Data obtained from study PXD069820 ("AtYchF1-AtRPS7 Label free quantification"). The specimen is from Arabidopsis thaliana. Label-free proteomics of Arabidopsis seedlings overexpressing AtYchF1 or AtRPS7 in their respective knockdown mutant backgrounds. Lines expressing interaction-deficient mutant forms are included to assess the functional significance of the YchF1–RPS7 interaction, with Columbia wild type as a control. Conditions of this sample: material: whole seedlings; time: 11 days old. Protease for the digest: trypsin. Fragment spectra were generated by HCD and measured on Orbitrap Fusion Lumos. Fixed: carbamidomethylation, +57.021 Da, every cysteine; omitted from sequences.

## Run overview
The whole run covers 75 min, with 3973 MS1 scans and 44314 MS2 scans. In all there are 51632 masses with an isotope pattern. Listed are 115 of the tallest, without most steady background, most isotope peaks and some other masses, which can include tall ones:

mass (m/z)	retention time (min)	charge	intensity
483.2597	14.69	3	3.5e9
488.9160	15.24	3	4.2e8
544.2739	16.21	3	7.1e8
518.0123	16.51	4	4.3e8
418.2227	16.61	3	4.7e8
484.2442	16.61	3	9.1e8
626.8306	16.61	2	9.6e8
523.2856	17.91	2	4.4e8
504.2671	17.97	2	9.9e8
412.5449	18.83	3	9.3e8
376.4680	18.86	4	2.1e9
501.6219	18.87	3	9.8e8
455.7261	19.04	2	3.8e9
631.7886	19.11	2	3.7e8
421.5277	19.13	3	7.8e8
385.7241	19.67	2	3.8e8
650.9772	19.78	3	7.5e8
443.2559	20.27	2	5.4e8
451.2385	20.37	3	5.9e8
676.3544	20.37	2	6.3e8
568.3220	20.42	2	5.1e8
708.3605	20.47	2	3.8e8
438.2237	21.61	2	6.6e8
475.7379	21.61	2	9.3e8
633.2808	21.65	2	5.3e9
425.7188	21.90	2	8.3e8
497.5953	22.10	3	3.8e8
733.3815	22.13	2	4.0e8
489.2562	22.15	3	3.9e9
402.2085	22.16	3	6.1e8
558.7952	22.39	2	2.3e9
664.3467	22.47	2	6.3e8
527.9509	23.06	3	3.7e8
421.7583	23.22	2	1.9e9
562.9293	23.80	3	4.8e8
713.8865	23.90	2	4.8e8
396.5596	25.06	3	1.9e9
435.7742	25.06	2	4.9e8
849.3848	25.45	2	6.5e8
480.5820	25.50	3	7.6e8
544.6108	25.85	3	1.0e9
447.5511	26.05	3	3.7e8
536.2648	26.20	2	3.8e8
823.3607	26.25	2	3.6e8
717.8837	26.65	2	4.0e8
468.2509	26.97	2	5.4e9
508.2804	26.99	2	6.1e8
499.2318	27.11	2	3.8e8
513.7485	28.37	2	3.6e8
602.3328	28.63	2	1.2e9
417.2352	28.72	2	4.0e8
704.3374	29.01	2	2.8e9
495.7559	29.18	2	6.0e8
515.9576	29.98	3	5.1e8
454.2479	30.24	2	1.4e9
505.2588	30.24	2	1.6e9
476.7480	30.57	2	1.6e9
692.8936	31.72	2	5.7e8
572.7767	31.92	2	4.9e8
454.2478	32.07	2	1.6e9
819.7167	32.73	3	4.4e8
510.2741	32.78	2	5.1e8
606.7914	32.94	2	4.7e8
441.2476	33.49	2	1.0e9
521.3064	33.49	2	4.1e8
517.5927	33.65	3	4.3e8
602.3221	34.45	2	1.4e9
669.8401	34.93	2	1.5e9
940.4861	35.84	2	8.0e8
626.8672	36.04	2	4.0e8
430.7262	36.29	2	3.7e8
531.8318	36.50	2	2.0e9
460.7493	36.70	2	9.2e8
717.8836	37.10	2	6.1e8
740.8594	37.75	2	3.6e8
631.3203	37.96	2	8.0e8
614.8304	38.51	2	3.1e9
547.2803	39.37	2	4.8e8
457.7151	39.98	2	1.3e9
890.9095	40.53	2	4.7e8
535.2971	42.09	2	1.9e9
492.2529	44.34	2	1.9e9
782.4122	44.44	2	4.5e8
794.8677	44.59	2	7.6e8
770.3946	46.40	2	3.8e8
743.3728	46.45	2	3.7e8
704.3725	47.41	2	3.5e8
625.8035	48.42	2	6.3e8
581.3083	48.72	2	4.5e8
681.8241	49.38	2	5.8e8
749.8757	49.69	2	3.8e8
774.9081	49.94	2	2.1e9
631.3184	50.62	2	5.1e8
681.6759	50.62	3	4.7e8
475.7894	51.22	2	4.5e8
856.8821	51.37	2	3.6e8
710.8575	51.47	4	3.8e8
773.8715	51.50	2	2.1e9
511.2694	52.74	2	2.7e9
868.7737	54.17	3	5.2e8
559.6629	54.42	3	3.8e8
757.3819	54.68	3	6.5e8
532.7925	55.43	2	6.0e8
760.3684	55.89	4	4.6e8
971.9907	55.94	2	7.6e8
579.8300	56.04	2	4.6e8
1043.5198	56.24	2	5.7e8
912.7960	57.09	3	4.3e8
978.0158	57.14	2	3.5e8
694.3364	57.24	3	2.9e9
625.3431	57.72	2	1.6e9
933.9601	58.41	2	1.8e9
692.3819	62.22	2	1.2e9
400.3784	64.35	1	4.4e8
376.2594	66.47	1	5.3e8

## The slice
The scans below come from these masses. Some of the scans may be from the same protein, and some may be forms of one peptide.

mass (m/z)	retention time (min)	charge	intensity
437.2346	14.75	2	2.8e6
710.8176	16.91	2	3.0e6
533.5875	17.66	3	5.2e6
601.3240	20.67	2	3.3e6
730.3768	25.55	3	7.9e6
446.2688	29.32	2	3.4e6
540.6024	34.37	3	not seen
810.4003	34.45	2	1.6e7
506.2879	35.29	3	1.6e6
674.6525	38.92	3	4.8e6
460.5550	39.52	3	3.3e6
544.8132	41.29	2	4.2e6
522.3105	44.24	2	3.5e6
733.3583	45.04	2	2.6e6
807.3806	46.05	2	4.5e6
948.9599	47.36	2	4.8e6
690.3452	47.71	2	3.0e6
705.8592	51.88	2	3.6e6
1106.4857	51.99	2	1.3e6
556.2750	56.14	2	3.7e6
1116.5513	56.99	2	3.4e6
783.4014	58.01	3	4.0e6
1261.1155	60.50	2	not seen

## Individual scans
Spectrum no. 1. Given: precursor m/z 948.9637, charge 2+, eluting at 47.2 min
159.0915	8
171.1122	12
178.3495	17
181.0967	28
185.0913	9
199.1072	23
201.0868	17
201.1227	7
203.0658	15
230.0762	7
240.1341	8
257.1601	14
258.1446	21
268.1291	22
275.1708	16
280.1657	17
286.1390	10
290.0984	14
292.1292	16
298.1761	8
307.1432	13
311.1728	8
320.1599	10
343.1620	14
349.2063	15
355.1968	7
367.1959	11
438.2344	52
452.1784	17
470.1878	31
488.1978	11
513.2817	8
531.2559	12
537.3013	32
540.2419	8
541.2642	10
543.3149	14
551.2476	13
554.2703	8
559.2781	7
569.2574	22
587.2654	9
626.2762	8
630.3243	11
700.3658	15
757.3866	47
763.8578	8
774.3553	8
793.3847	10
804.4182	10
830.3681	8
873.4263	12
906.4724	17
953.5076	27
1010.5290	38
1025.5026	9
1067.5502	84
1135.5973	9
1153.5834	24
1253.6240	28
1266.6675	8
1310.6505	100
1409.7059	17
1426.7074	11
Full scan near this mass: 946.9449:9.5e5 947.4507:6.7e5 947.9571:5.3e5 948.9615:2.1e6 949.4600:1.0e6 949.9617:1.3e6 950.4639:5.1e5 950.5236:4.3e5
Peptide call: SDSPTVGWGGPVGYVYQK - near certain
Source protein: Methylenetetrahydrofolate reductase (NADH) 2 (MTHFR2, O80585)
Identified fragments: immonium W 159.0915; internal PT-CO 171.1122; internal PT-H2O 181.0967; internal SP 185.0913; internal PT 199.1072; internal TV 201.1227; b2 203.0658; y2-H2O 257.1601; y2-NH3 258.1446; internal SPT-H2O 268.1291; y2 275.1708; internal PTV-H2O 280.1657; internal SPT 286.1390; b3 290.0984; internal YQ 292.1292; internal PTV 298.1761; internal GGPV 311.1728; internal VGY 320.1599; internal PTVG 355.1968; y3 438.2344; b5-H2O 470.1878; b5 488.1978; y4 537.3013; b6-H2O 569.2574; b6 587.2654; b7-H2O 626.2762; y5 700.3658; y6 757.3866; y15++ 804.4182; b8 830.3681; y8 953.5076; y9 1010.5290; y10 1067.5502; y11 1253.6240; y12 1310.6505

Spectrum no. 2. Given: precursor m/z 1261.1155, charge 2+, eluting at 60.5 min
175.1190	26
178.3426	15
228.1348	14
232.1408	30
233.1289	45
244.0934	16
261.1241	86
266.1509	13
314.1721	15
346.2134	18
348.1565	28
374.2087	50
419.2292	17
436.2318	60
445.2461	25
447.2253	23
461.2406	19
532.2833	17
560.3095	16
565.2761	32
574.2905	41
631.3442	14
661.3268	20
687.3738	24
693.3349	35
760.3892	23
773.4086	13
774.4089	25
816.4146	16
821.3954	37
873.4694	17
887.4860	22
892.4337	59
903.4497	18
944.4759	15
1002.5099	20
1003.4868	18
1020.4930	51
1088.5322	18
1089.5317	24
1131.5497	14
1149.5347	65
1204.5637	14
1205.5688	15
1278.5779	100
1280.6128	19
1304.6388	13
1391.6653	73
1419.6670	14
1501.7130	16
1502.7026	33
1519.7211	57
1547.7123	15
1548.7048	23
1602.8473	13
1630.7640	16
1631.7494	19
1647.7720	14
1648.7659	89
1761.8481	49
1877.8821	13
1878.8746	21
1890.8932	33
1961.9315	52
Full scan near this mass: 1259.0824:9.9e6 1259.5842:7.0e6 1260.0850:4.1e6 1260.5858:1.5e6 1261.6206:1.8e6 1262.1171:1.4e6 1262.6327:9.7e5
Peptide call: VSPYIAELEQLEEQAQQEGFGR - near certain
Source protein: Ribonuclease TUDOR 2 (TSN2, Q9FLT0)
Identified fragments: y1 175.1190; y2 232.1408; internal PY-CO 233.1289; internal PY 261.1241; b3-H2O 266.1509; internal IAE 314.1721; internal SPY 348.1565; internal PYI 374.2087; a4 419.2292; y4 436.2318; internal PYIA 445.2461; b4 447.2253; internal SPYI 461.2406; b5 560.3095; y5 565.2761; internal PYIAE 574.2905; b6 631.3442; internal PYIAEL 687.3738; y6 693.3349; b7 760.3892; y7 821.3954; b8 873.4694; y8 892.4337; b9 1002.5099; y9 1020.4930; y10 1149.5347; y11 1278.5779; y12 1391.6653; y13-NH3 1502.7026; y13 1519.7211; y14-H2O 1630.7640; y14-NH3 1631.7494; y14 1648.7659; y15 1761.8481; y16 1890.8932; y17 1961.9315

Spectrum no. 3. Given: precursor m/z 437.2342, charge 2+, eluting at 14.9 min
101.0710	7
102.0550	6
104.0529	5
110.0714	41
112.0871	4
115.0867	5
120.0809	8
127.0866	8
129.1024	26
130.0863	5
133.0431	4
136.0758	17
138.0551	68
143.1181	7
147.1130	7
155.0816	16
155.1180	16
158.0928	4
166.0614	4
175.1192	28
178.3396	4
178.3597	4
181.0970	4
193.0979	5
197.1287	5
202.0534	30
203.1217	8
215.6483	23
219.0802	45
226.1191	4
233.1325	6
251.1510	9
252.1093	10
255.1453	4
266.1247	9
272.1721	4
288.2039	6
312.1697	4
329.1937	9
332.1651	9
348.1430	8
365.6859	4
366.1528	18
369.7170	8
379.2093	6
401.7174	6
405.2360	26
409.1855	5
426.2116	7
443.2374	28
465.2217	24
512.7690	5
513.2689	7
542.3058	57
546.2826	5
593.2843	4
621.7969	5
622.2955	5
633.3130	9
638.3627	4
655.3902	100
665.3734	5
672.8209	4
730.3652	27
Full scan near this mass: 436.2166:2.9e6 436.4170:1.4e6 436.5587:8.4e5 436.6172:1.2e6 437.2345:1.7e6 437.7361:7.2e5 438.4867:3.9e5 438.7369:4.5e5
Peptide call: AM[+15.9949]IVNGPR - near certain
Source protein: Ribonuclease TUDOR 2 (TSN2, Q9FLT0)
Identified fragments: immonium M 104.0529; immonium R-NH3 112.0871; b2-CH4SO 155.0816; y1-NH3 158.0928; y1 175.1192; b2 219.0802; y2-NH3 255.1453; y2 272.1721; y3-NH3 312.1697; y3 329.1937; b3 332.1651; y7-CH4SO++ 369.7170; y7++ 401.7174; p-CH4SO++ 405.2360; y4-NH3 426.2116; y4 443.2374; y5 542.3058; y6-NH3 638.3627; y6 655.3902

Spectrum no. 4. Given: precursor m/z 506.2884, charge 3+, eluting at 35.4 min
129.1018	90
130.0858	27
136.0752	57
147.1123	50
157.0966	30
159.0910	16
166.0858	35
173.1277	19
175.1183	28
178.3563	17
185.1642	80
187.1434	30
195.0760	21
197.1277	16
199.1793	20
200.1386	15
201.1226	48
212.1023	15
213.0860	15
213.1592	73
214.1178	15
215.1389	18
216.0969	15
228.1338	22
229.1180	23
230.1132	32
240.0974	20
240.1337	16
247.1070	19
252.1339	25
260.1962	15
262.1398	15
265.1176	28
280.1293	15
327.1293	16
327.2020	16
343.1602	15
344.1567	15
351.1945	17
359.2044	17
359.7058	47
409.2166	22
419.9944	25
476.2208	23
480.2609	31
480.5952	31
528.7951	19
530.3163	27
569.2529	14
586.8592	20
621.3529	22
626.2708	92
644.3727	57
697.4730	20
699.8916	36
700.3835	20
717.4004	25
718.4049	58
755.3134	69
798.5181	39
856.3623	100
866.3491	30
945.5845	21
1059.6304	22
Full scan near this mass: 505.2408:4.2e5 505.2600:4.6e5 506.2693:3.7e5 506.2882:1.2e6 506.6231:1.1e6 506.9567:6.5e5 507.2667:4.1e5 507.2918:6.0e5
Peptide call: TQDLNFTARPLLK - near certain
Source protein: Cytochrome P450 83B1 (CYP83B1, O65782)
Identified fragments: y1-H2O 129.1018; y1-NH3 130.0858; y1 147.1123; y3++ 187.1434; b2-H2O 212.1023; b2-NH3 213.0860; b2 230.1132; y2 260.1962; b3-H2O 327.1293; internal DLN 343.1602; y9++ 530.3163; y10++ 586.8592; y11++ 644.3727; y6 697.4730; y12-NH3++ 699.8916; y7 798.5181; y8 945.5845; y9 1059.6304

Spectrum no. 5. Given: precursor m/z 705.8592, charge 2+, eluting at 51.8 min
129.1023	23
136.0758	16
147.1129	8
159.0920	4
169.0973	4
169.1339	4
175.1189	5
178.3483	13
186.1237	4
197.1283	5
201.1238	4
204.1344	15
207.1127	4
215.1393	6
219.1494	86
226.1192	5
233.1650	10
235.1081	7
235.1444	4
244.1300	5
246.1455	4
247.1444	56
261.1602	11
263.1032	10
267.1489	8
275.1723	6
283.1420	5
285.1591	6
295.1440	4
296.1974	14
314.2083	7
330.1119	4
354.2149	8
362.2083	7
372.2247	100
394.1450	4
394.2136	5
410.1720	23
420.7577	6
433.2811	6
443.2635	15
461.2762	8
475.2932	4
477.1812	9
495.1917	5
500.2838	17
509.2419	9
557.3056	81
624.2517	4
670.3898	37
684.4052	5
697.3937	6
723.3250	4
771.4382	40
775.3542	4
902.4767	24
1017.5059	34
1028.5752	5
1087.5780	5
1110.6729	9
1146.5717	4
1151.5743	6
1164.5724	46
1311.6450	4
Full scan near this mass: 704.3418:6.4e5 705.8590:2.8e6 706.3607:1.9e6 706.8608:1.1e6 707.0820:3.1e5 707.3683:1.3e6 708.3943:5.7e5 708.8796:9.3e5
Peptide call: VFFDMTIGGAPAGK - near certain
Source protein: Peptidyl-prolyl cis-trans isomerase CYP19-2 (CYP19-2, Q9SKQ0)
Identified fragments: y1-H2O 129.1023; y1 147.1129; internal AP 169.0973; y2-H2O 186.1237; internal TI-H2O 197.1283; y2 204.1344; internal TI 215.1393; a2 219.1494; internal GAP 226.1192; internal FD-CO 235.1081; b2 247.1444; internal FD 263.1032; internal FF-CO 267.1489; y3 275.1723; internal GGAP 283.1420; internal FF 295.1440; y4-H2O 354.2149; y4 372.2247; internal FDM 394.1450; b3 394.2136; internal FFD 410.1720; y5 443.2635; internal FDMT 495.1917; y6 500.2838; b4 509.2419; y7 557.3056; y8 670.3898; b6-H2O 723.3250; y9 771.4382; y10 902.4767; y11 1017.5059; y12-H2O 1146.5717; y12 1164.5724; y13 1311.6450

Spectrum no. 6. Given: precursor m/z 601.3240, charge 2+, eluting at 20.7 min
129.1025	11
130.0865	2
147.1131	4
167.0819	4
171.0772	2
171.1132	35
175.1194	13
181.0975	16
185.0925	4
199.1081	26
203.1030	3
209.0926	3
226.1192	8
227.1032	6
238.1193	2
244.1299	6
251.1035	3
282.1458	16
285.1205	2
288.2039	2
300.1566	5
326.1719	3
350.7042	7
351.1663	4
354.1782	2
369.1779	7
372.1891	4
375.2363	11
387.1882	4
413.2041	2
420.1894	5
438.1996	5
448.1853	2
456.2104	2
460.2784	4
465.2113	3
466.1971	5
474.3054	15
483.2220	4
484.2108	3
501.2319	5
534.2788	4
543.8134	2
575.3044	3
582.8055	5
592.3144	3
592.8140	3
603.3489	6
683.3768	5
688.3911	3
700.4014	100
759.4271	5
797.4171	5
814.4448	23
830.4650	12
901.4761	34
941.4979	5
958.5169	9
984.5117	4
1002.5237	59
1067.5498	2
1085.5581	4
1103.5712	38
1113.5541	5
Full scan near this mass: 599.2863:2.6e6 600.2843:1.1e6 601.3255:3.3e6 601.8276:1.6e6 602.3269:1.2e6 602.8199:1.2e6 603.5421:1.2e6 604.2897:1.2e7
Peptide call: DKQAALDALEK - very likely
Source protein: Ribonuclease TUDOR 2 (TSN2, Q9FLT0)
Identified fragments: y1-H2O 129.1025; y1-NH3 130.0865; y1 147.1131; b2-H2O 226.1192; b2-NH3 227.1032; b2 244.1299; b3-H2O 354.1782; b3 372.1891; y4 460.2784; y10++ 543.8134; y5 575.3044; p-NH3++ 592.8140; y6 688.3911; y7 759.4271; y8 830.4650; y9-NH3 941.4979; y9 958.5169

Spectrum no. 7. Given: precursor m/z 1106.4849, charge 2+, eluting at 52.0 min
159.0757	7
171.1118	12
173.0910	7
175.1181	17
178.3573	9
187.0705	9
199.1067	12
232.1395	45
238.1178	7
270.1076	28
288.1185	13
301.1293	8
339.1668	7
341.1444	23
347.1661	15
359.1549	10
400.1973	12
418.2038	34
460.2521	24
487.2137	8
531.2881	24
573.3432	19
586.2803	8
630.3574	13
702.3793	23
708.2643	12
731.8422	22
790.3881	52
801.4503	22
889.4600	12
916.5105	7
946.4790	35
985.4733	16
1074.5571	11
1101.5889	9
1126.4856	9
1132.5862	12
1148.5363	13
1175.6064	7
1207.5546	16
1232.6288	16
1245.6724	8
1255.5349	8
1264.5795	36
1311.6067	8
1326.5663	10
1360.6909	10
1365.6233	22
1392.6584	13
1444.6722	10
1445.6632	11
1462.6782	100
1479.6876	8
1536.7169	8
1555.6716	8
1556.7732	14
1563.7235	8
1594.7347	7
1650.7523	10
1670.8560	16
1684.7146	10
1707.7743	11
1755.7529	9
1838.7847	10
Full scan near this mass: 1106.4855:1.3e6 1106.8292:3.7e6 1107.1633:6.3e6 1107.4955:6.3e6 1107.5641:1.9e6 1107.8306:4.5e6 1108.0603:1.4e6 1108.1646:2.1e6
Peptide call: VMNCGGGGSCGTCIVEILDGR - near certain
Source protein: 2Fe-2S ferredoxin-like superfamily protein (At4g32590, F4JUE0)
Identified fragments: y1 175.1181; y2 232.1395; y3 347.1661; y4 460.2521; y6 702.3793; y13-NH3++ 731.8422; y7 801.4503; y9 1074.5571; y10 1175.6064; y11 1232.6288; y12 1392.6584; y13-NH3 1462.6782; y13 1479.6876; y14 1536.7169; y16 1650.7523; y17 1707.7743
Looks chimeric with: DATAAGVYVHYYEDEATPTGTCGVCVLGGER, charge 3, m/z 1106.83; its peaks: b2 187.0705; b3 288.1185; b4 359.1549; y4 418.2038; b6 487.2137; y5 531.2881; b7 586.2803; y6 630.3574; y7 790.3881; y8 889.4600; y9 946.4790; b10 985.4733; b11 1148.5363; y11 1207.5546; y12 1264.5795; y13 1365.6233; b14 1555.6716; y15 1563.7235; b15 1684.7146; b16 1755.7529

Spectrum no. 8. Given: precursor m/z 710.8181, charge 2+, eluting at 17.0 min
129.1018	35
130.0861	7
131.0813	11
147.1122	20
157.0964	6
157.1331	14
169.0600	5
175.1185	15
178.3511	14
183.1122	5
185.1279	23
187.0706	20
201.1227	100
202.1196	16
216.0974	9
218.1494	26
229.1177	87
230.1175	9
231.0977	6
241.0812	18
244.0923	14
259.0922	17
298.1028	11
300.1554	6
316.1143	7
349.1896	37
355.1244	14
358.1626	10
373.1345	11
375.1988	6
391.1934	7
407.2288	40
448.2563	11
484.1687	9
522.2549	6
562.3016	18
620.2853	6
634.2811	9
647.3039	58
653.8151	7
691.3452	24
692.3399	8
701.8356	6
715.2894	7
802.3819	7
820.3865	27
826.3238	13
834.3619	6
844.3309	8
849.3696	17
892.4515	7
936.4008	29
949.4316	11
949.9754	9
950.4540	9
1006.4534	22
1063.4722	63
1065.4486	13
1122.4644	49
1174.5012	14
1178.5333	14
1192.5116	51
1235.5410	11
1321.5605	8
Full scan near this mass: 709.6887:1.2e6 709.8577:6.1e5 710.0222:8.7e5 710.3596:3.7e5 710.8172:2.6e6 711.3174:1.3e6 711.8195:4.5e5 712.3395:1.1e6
Peptide call: VEEGGEEENVMAK - near certain
Source protein: Photosystem I assembly factor PSA3, chloroplastic (PSA3, Q9M3C6)
Identified fragments: y1-H2O 129.1018; y1-NH3 130.0861; y1 147.1122; internal EG-H2O 169.0600; internal EG 187.0706; a2 201.1227; internal EN-CO 216.0974; y2 218.1494; b2 229.1177; internal EE-CO 231.0977; internal EE-H2O 241.0812; internal EN 244.0923; internal EE 259.0922; internal EEG-H2O 298.1028; internal EEG 316.1143; y3 349.1896; internal EEN-H2O 355.1244; b3 358.1626; internal EEN 373.1345; y4 448.2563; y5 562.3016; y6 691.3452; y7-H2O 802.3819; y7 820.3865; y8 949.4316; y9 1006.4534; y10 1063.4722; y11-H2O 1174.5012; y11 1192.5116; y12 1321.5605

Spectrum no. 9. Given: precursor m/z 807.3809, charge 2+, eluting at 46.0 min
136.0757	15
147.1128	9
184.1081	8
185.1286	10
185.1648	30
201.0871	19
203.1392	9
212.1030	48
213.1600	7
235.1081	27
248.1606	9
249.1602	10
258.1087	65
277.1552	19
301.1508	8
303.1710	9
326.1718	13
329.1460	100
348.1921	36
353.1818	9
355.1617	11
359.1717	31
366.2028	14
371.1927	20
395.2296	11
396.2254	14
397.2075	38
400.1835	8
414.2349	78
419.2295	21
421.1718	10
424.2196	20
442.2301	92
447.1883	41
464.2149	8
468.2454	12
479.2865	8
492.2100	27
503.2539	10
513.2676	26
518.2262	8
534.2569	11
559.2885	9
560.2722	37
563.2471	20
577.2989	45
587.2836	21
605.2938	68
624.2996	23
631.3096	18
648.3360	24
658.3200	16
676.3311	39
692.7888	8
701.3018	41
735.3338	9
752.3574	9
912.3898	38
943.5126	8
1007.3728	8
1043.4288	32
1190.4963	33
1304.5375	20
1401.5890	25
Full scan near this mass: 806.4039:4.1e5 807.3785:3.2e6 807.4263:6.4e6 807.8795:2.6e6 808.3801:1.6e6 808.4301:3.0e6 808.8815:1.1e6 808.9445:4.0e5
Peptide call: VIPNFMCQGGDFTK - near certain
Source protein: Peptidyl-prolyl cis-trans isomerase CYP19-2 (CYP19-2, Q9SKQ0)
Identified fragments: y1 147.1128; a2 185.1648; b2 213.1600; y2 248.1606; y3 395.2296; y6 624.2996; y12-NH3++ 692.7888; y12++ 701.3018; y7-NH3 735.3338; y7 752.3574; y8 912.3898; y9 1043.4288; y10 1190.4963; y11 1304.5375; y12 1401.5890

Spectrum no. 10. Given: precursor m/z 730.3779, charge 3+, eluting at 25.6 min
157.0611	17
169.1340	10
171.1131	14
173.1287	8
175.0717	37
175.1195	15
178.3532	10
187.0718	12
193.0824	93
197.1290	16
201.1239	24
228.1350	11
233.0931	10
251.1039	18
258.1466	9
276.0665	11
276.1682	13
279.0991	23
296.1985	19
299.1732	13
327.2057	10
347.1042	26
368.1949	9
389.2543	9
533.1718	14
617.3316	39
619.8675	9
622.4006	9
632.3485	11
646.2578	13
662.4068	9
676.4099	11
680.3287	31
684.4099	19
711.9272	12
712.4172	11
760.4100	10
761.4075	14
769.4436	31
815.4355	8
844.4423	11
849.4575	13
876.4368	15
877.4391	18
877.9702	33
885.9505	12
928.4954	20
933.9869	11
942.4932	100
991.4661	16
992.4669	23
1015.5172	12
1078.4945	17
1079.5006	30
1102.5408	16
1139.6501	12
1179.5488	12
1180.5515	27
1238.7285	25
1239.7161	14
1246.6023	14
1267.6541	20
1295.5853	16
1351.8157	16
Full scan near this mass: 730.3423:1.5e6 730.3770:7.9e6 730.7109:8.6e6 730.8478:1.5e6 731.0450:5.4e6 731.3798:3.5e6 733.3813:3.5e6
Peptide call: IGSSSGKPTKPVVIADCGEISS - near certain
Source protein: Peptidyl-prolyl cis-trans isomerase CYP19-2 (CYP19-2, Q9SKQ0)
Identified fragments: b2 171.1131; y2-H2O 175.0717; y2 193.0824; b3 258.1466; internal PVV 296.1985; internal KPT 327.2057; internal ADC 347.1042; b7 617.3316; b13++ 619.8675; internal PTKPVV 622.4006; b14++ 676.4099; b15++ 711.9272; b16++ 769.4436; b9 815.4355; b17++ 849.4575; b18++ 877.9702; b19-NH3++ 933.9869; b19++ 942.4932; b12 1139.6501; b13 1238.7285; y12 1246.6023; b14 1351.8157

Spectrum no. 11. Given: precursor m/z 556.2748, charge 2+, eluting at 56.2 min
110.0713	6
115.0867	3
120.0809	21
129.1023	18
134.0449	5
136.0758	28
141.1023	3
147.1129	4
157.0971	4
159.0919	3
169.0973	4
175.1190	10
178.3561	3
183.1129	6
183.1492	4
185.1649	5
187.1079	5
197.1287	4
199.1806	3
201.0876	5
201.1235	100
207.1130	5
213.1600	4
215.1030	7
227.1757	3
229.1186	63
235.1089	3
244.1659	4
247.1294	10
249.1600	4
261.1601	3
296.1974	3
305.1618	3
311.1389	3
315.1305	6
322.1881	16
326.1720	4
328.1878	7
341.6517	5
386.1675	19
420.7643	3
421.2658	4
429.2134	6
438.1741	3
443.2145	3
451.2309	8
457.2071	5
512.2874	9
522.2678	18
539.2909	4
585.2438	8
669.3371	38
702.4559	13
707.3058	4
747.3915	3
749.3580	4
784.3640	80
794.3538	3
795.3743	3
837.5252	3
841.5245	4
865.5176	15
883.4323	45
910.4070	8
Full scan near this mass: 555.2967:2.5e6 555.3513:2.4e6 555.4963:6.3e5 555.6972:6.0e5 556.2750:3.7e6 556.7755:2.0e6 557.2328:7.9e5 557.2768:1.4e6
Peptide call: DLVDFAEFR - near certain
Source protein: Photosystem I assembly factor PSA3, chloroplastic (PSA3, Q9M3C6)
Identified fragments: immonium F 120.0809; y1 175.1190; internal LV-CO 185.1649; internal VD-CO 187.1079; internal AE 201.0876; a2 201.1235; internal LV 213.1600; internal VD 215.1030; b2 229.1186; y2-NH3 305.1618; y2 322.1881; b3 328.1878; b4 443.2145; y3 451.2309; y4 522.2678; y5 669.3371; y6 784.3640; y7 883.4323

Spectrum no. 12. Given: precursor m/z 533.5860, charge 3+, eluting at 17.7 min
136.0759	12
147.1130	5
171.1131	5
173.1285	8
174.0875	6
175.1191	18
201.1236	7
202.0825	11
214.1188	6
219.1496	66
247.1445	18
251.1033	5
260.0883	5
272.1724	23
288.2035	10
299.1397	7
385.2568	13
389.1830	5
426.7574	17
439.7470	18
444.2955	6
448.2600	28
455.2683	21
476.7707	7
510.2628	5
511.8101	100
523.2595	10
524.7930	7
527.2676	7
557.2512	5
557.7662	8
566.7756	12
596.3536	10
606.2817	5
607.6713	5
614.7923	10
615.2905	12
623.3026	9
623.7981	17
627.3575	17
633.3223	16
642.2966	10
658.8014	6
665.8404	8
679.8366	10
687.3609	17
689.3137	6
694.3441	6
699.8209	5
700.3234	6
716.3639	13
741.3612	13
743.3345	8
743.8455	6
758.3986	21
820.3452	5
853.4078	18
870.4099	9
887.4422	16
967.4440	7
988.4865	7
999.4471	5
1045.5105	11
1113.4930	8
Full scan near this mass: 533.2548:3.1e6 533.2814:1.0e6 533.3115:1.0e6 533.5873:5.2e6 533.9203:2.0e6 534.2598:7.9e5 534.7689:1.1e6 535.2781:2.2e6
Peptide call: LSGDINEEVDTHNR - very likely
Source protein: Bet1-like SNARE 1-1 (BET11, Q9M2J9)
Identified fragments: a2 173.1285; y1 175.1191; b2 201.1236; y4 527.2676; y9++ 557.2512; y5 642.2966; y12++ 699.8209; y12++ 13C 700.3234; y6 741.3612; y13++ 743.3345; y7 870.4099; y8 999.4471; y9 1113.4930

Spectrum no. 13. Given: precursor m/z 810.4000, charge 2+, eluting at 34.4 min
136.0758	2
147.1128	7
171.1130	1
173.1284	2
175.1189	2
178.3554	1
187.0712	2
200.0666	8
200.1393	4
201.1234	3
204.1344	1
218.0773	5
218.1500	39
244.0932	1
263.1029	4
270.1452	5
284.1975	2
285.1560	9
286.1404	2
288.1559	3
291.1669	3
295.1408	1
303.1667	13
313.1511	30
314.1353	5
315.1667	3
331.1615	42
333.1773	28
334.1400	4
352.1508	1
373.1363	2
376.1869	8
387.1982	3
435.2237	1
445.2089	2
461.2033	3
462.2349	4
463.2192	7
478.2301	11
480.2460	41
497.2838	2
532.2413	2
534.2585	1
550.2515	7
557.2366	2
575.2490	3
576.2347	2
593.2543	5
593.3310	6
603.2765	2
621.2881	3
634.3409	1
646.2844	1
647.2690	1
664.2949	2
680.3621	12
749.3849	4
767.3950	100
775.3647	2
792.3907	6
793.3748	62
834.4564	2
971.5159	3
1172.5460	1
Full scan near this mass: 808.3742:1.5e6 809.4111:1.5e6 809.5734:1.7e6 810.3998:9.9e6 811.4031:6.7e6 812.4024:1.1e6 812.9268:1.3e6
Peptide call: DAGEYLHTVTLESGK - very likely
Source protein: Ribonuclease TUDOR 2 (TSN2, Q9FLT0)
Identified fragments: immonium Y 136.0758; y1 147.1128; b2 187.0712; y2 204.1344; b3 244.0932; y3 291.1669; b4 373.1363; y6 634.3409; y8 834.4564; y9 971.5159

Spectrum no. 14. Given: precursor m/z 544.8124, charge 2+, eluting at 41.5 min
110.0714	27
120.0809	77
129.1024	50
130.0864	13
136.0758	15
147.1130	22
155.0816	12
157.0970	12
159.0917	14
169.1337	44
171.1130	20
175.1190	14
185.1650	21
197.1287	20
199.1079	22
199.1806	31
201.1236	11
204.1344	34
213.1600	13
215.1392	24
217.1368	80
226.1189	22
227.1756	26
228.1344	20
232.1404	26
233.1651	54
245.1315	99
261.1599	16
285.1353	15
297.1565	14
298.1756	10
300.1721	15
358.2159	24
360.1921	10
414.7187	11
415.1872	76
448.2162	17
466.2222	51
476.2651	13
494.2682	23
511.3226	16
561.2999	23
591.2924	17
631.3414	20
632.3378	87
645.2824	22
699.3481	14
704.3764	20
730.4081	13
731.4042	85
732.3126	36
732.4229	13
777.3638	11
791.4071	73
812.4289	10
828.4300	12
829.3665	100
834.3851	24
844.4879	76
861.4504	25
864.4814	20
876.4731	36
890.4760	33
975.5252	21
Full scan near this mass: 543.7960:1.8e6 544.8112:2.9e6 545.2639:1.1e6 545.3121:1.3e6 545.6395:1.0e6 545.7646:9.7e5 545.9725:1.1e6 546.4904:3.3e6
Peptide call: IMIVAITDGR - near certain
Source protein: Magnesium-chelatase subunit ChlD, chloroplastic (CHLD, Q9SJE1)
Identified fragments: y1 175.1190; a2 217.1368; y2 232.1404; b2 245.1315; b3 358.2159; y4 448.2162; y5 561.2999; y6 632.3378; y7 731.4042; y8 844.4879; y9 975.5252
Looks chimeric with: TPVSLDMLGR, charge 2, m/z 544.79; its peaks: b2 199.1079; b3 298.1756; y4 476.2651; y5 591.2924; y6 704.3764; y7 791.4071; y8 890.4760

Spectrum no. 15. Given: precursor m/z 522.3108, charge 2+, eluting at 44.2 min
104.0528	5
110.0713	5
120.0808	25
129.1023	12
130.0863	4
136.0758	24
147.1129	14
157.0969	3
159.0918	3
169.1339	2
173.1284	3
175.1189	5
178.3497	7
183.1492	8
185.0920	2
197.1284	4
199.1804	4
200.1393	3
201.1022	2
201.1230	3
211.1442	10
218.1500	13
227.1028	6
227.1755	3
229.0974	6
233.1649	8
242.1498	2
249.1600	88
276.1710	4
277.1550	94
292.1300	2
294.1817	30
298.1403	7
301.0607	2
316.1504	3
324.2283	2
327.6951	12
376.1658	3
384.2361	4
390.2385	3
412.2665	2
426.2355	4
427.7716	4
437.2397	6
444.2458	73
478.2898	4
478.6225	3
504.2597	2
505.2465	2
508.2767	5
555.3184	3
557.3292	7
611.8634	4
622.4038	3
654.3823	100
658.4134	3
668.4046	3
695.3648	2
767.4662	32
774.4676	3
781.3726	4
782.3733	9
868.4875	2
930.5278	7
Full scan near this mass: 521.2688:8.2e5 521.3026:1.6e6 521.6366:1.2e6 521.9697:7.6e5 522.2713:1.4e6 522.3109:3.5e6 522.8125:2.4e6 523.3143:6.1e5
Peptide call: IYIPLPEAK - very likely
Source protein: Protein SUPPRESSOR OF K(+) TRANSPORT GROWTH DEFECT 1 (SKD1, Q9ZNT0)
Identified fragments: y1-H2O 129.1023; y1-NH3 130.0863; immonium Y 136.0758; y1 147.1129; internal IP-CO 183.1492; y2-H2O 200.1393; y2-NH3 201.1230; internal IP 211.1442; y2 218.1500; internal PE 227.1028; a2 249.1600; b2 277.1550; internal PEA 298.1403; internal IPL 324.2283; y6++ 327.6951; y7++ 384.2361; b3 390.2385; y4-H2O 426.2355; internal PLPE 437.2397; y4 444.2458; internal PLPEA 508.2767; y5 557.3292; y6 654.3823; y7 767.4662; y8 930.5278

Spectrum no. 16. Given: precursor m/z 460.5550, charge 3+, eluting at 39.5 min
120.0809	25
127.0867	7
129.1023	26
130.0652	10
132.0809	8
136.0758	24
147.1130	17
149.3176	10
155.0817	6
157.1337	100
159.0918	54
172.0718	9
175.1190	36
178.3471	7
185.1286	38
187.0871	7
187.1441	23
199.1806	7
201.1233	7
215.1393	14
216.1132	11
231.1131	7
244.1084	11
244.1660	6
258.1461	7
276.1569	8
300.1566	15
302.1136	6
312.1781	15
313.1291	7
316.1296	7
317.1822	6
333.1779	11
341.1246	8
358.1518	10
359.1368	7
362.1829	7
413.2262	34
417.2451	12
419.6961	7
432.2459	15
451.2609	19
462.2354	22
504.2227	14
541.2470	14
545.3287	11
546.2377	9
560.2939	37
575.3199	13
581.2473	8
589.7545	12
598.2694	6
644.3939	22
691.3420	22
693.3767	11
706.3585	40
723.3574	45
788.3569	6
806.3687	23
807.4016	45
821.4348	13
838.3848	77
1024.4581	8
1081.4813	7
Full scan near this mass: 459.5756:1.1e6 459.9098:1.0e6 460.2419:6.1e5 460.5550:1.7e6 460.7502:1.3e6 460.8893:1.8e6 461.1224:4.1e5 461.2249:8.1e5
Peptide call: ALNGWDYFTHR - near certain
Source protein: Myrosinase 4 (TGG4, Q8GRX1) (or a close relative)
Identified fragments: immonium F 120.0809; immonium Y 136.0758; a2 157.1337; immonium W 159.0918; internal NG 172.0718; y1 175.1190; b2 185.1286; internal GW-CO 216.1132; internal GW 244.1084; internal WD 302.1136; y2 312.1781; internal NGW 358.1518; internal GWD 359.1368; y5++ 362.1829; y3 413.2262; y6++ 419.6961; y7-NH3++ 504.2227; y8++ 541.2470; y4 560.2939; y9-NH3++ 589.7545; y9++ 598.2694; y5 723.3574; y6 838.3848; y7 1024.4581; y8 1081.4813

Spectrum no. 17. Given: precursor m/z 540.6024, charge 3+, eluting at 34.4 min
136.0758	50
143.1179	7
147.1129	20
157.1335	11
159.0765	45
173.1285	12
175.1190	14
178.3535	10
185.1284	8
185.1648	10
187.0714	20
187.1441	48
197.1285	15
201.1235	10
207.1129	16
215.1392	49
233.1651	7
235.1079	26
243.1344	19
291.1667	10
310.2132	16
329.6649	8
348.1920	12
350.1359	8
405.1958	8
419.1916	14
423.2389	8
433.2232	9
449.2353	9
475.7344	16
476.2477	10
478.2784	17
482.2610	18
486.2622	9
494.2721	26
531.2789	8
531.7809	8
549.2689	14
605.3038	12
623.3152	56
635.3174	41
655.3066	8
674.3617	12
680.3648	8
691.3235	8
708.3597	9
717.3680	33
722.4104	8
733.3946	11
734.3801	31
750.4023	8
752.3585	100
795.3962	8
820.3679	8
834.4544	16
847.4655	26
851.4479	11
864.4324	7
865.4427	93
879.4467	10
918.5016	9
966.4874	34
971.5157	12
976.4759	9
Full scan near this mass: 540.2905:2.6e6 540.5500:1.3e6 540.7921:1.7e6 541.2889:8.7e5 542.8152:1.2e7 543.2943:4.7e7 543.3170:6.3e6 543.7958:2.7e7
Same neutral mass as scan 13, at another charge and at about the same time. The peaks in common include scan 13's b2, y1, y3, y8 and y9.
Peptide call: DAGEYLHTVTLESGK - very likely
Source protein: Ribonuclease TUDOR 2 (TSN2, Q9FLT0)
Identified fragments: immonium Y 136.0758; y1 147.1129; a2 159.0765; b2 187.0714; y3 291.1667; y9++ 486.2622; y13-H2O++ 708.3597; y13++ 717.3680; y8 834.4544; y9 971.5157

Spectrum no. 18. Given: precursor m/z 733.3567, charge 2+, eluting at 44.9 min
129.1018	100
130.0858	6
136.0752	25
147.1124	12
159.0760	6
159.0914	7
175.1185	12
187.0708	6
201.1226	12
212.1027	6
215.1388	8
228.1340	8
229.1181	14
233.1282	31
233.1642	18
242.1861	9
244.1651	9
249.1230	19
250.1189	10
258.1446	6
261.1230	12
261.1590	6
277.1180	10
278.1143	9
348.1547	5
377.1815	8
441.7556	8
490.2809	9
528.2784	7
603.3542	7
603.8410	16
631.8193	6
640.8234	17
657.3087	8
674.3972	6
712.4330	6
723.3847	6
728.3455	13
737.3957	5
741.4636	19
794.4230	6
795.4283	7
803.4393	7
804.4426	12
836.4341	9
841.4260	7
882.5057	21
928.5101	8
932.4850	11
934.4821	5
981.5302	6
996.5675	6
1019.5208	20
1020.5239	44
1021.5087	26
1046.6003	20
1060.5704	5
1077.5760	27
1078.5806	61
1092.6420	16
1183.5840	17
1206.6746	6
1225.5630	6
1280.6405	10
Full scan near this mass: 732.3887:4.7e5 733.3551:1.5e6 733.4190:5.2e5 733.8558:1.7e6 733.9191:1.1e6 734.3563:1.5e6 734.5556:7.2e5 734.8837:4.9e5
Peptide call: GEPYSEEAIALMR - very likely
Source protein: Ribonuclease TUDOR 2 (TSN2, Q9FLT0)
Identified fragments: immonium Y 136.0752; a2 159.0760; y1 175.1185; b2 187.0708; y4 490.2809; y5 603.3542; y11-NH3++ 631.8193; y6 674.3972; y7 803.4393; y8 932.4850; y9 1019.5208

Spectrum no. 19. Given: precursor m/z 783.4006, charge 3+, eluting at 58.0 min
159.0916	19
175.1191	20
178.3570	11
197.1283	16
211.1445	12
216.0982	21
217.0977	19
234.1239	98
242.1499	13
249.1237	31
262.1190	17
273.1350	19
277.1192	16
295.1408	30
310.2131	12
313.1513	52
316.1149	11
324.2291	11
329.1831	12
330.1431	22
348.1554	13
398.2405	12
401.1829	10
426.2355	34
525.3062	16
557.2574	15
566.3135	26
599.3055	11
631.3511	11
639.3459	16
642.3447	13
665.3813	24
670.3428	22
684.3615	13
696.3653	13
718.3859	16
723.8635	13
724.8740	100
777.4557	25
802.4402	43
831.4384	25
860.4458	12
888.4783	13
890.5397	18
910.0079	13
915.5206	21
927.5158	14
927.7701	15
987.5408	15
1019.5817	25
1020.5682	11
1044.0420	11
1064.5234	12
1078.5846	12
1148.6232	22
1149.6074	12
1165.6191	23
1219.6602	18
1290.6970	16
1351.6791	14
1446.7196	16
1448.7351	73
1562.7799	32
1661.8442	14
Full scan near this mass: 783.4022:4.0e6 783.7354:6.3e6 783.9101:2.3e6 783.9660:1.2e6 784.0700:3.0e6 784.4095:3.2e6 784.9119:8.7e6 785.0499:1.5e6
Peptide call: NFPSQIVNPGESYLHVMLFR - near certain
Source protein: Aldose 1-epimerase (T23J7.130, Q9STT3)
Identified fragments: y1 175.1191; internal SQ 216.0982; a2 234.1239; internal QI 242.1499; b2 262.1190; internal PSQ-H2O 295.1408; internal PSQ 313.1513; internal SQI 329.1831; internal PSQI 426.2355; internal PSQIV 525.3062; y4 566.3135; internal PSQIVN 639.3459; y5 665.3813; y18+++ 696.3653; y12++ 724.8740; y6 802.4402; y7 915.5206; y18++ 1044.0420; y8 1078.5846; y9 1165.6191; y11 1351.6791; y12 1448.7351; y13 1562.7799; y14 1661.8442
Looks chimeric with: EFAAEEISSMVLIK, charge 2, m/z 783.91; its peaks: b2 277.1192; b3 348.1554; y7 777.4557; y8 890.5397; y9 1019.5817; y10 1148.6232; y11 1219.6602; y12 1290.6970

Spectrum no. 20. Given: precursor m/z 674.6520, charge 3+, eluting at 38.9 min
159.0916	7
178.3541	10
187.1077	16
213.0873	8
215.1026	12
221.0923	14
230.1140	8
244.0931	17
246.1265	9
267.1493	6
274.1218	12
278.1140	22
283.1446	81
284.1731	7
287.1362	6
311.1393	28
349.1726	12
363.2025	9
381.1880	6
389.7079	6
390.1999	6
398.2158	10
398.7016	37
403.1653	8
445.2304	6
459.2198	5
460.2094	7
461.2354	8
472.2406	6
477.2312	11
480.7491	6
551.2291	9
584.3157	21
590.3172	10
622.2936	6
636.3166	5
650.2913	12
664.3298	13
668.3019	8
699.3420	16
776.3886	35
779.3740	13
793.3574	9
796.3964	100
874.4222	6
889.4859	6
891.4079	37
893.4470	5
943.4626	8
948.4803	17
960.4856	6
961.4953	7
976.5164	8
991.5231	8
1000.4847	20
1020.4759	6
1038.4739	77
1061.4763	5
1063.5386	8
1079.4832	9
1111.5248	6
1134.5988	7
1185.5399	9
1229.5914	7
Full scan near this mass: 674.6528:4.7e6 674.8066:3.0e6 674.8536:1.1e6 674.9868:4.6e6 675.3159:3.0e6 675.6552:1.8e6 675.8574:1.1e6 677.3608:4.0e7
Peptide call: YGGLCLETQGFPDSVNHK - near certain
Source protein: Aldose 1-epimerase (T23J7.130, Q9STT3)
Identified fragments: b2 221.0923; b3 278.1140; y2 284.1731; internal TQG 287.1362; y3-NH3 381.1880; y3 398.2158; y7++ 398.7016; internal CLE 403.1653; y8++ 472.2406; b5 551.2291; y5 584.3157; internal PDSVNH 650.2913; y6 699.3420; y7-NH3 779.3740; b7 793.3574; y7 796.3964; y8 943.4626; y9 1000.4847; b10-H2O 1061.4763; b10 1079.4832; y10-NH3 1111.5248; y11 1229.5914
Looks chimeric with: YFFDGEIQSDK, charge 2, m/z 674.81; its peaks: b2 311.1393; y3 349.1726; y4 477.2312; y5 590.3172; y8 891.4079; y9 1038.4739; y10 1185.5399

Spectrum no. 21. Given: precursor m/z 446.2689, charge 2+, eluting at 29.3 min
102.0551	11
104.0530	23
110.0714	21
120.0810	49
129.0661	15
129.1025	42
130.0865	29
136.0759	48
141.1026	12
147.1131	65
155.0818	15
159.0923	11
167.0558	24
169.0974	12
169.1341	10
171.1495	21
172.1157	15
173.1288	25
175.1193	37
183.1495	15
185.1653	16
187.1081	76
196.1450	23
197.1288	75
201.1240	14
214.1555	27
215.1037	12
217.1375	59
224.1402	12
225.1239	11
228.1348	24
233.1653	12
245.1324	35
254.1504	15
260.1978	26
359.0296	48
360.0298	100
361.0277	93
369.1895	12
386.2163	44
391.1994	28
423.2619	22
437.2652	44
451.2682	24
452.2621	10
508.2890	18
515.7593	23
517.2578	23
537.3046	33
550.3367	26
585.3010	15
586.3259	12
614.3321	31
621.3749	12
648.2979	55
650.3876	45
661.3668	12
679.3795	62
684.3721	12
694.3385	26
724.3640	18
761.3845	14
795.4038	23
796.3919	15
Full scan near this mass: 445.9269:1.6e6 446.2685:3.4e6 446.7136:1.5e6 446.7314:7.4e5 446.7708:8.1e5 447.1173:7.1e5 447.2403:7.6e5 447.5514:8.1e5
Peptide call: QILNYIK - near certain
Source protein: Myrosinase 4 (TGG4, Q8GRX1) (or a close relative)
Identified fragments: y1-H2O 129.1025; y1-NH3 130.0865; immonium Y 136.0759; y1 147.1131; a2 214.1555; b2-H2O 224.1402; b2-NH3 225.1239; y2 260.1978; internal LNY 391.1994; y3 423.2619; p-H2O++ 437.2652; b4-H2O 451.2682; y4 537.3046; b5-H2O 614.3321; y5 650.3876
Looks chimeric with: MLMMPGGR, charge 2, m/z 446.71; its peaks: y1 175.1193; b2 245.1324; y4 386.2163; y5 517.2578; y6 648.2979; y7 761.3845

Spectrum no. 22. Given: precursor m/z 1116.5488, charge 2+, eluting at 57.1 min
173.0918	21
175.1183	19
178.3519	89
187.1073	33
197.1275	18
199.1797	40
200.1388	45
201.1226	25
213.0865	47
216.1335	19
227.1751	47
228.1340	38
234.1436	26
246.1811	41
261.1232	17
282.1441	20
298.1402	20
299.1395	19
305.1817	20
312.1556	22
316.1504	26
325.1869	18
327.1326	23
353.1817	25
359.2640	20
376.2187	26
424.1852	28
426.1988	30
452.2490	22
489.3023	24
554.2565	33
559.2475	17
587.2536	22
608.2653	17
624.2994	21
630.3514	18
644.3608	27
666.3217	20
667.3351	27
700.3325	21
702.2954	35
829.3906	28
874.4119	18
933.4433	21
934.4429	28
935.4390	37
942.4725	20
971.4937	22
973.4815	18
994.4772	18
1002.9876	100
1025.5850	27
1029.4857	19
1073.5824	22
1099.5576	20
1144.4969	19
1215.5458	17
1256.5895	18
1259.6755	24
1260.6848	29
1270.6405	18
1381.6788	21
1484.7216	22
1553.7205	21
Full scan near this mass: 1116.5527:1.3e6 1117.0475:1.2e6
Peptide call: NLPPSAVGDSGNFDAMGLLAASK - very likely
Source protein: Ribonuclease TUDOR 2 (TSN2, Q9FLT0)
Identified fragments: a2 200.1388; y2-H2O 216.1335; b2 228.1340; y2 234.1436; internal PPS 282.1441; y3 305.1817; b3 325.1869; internal PPSA 353.1817; y4 376.2187; internal PPSAV 452.2490; y5 489.3023; y21-NH3++ 994.4772; y21++ 1002.9876; b13 1256.5895; y14 1381.6788; y16 1553.7205

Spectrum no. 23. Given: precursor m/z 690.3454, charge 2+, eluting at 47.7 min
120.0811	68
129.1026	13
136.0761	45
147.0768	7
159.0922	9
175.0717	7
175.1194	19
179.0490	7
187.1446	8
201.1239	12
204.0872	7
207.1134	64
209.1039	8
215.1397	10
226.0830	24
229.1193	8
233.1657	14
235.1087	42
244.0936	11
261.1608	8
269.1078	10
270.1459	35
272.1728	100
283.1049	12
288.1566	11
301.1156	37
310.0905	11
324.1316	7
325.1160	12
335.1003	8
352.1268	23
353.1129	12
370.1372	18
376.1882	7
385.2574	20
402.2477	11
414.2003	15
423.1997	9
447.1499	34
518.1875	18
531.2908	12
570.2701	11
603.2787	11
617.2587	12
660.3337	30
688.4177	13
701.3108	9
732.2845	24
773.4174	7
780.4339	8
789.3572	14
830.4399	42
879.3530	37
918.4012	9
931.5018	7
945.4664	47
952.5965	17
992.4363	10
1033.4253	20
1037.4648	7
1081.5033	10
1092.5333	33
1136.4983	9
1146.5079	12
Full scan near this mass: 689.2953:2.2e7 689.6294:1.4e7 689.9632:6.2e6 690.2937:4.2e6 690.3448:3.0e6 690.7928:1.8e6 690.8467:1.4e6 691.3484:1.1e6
Peptide call: SSLFDGIEEGGIR - near certain
Source protein: Bet1-like SNARE 1-1 (BET11, Q9M2J9)
Identified fragments: immonium F 120.0811; a2 147.0768; b2 175.0717; y1 175.1194; internal EGG-H2O 226.0830; internal EGG 244.0936; b3-H2O 270.1459; b3 288.1566; internal LFD 376.1882; y4 402.2477; y5 531.2908; y6 660.3337; y7 773.4174; y8 830.4399; y9 945.4664; y10 1092.5333

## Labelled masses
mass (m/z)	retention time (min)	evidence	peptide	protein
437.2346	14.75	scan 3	AM[+15.9949]IVNGPR	TSN2
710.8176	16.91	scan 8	VEEGGEEENVMAK	PSA3
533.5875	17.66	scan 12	LSGDINEEVDTHNR	BET11
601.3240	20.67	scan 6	DKQAALDALEK	TSN2
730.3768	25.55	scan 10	IGSSSGKPTKPVVIADCGEISS	CYP19-2
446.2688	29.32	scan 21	QILNYIK	TGG4 (or a close relative)
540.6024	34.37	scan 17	DAGEYLHTVTLESGK	TSN2
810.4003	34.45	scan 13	DAGEYLHTVTLESGK	TSN2
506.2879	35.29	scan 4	TQDLNFTARPLLK	CYP83B1
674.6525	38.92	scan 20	YGGLCLETQGFPDSVNHK	T23J7.130
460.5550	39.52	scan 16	ALNGWDYFTHR	TGG4 (or a close relative)
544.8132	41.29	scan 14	IMIVAITDGR	CHLD
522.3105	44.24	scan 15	IYIPLPEAK	SKD1
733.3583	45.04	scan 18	GEPYSEEAIALMR	TSN2
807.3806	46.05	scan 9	VIPNFMCQGGDFTK	CYP19-2
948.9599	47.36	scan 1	SDSPTVGWGGPVGYVYQK	MTHFR2
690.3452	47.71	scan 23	SSLFDGIEEGGIR	BET11
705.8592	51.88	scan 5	VFFDMTIGGAPAGK	CYP19-2
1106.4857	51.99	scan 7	VMNCGGGGSCGTCIVEILDGR	2Fe-2S ferredoxin-like superfamily protein (F4JUE0)
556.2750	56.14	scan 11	DLVDFAEFR	PSA3
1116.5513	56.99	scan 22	NLPPSAVGDSGNFDAMGLLAASK	TSN2
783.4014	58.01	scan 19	NFPSQIVNPGESYLHVMLFR	T23J7.130
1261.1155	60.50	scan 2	VSPYIAELEQLEEQAQQEGFGR	TSN2

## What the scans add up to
- Scans 2, 3, 6, 13, 17, 18 and 22: 6 peptides of Ribonuclease TUDOR 2 (TSN2, Q9FLT0). These scans cover residues 129-150, 164-186, 621-633, 798-805, 867-881 and 941-951 of its 985 residues.
- Scans 5, 9 and 10: 3 peptides of Peptidyl-prolyl cis-trans isomerase CYP19-2 (CYP19-2, Q9SKQ0). These scans cover residues 7-20, 64-77 and 153-174 of its 174 residues.
- Scans 8 and 11: 2 peptides of Photosystem I assembly factor PSA3, chloroplastic (PSA3, Q9M3C6). These scans cover residues 84-92 and 241-253 of its 277 residues.
- Scans 12 and 23: 2 peptides of Bet1-like SNARE 1-1 (BET11, Q9M2J9). These scans cover residues 12-24 and 55-68 of its 122 residues.
- Scans 16 and 21: 2 peptides of Myrosinase 4 (TGG4, Q8GRX1). These scans cover residues 72-82 and 400-406 of its 511 residues. Each could also come from a close relative.
- Scans 19 and 20: 2 peptides of Aldose 1-epimerase (T23J7.130, Q9STT3). These scans cover residues 317-354 of its 358 residues.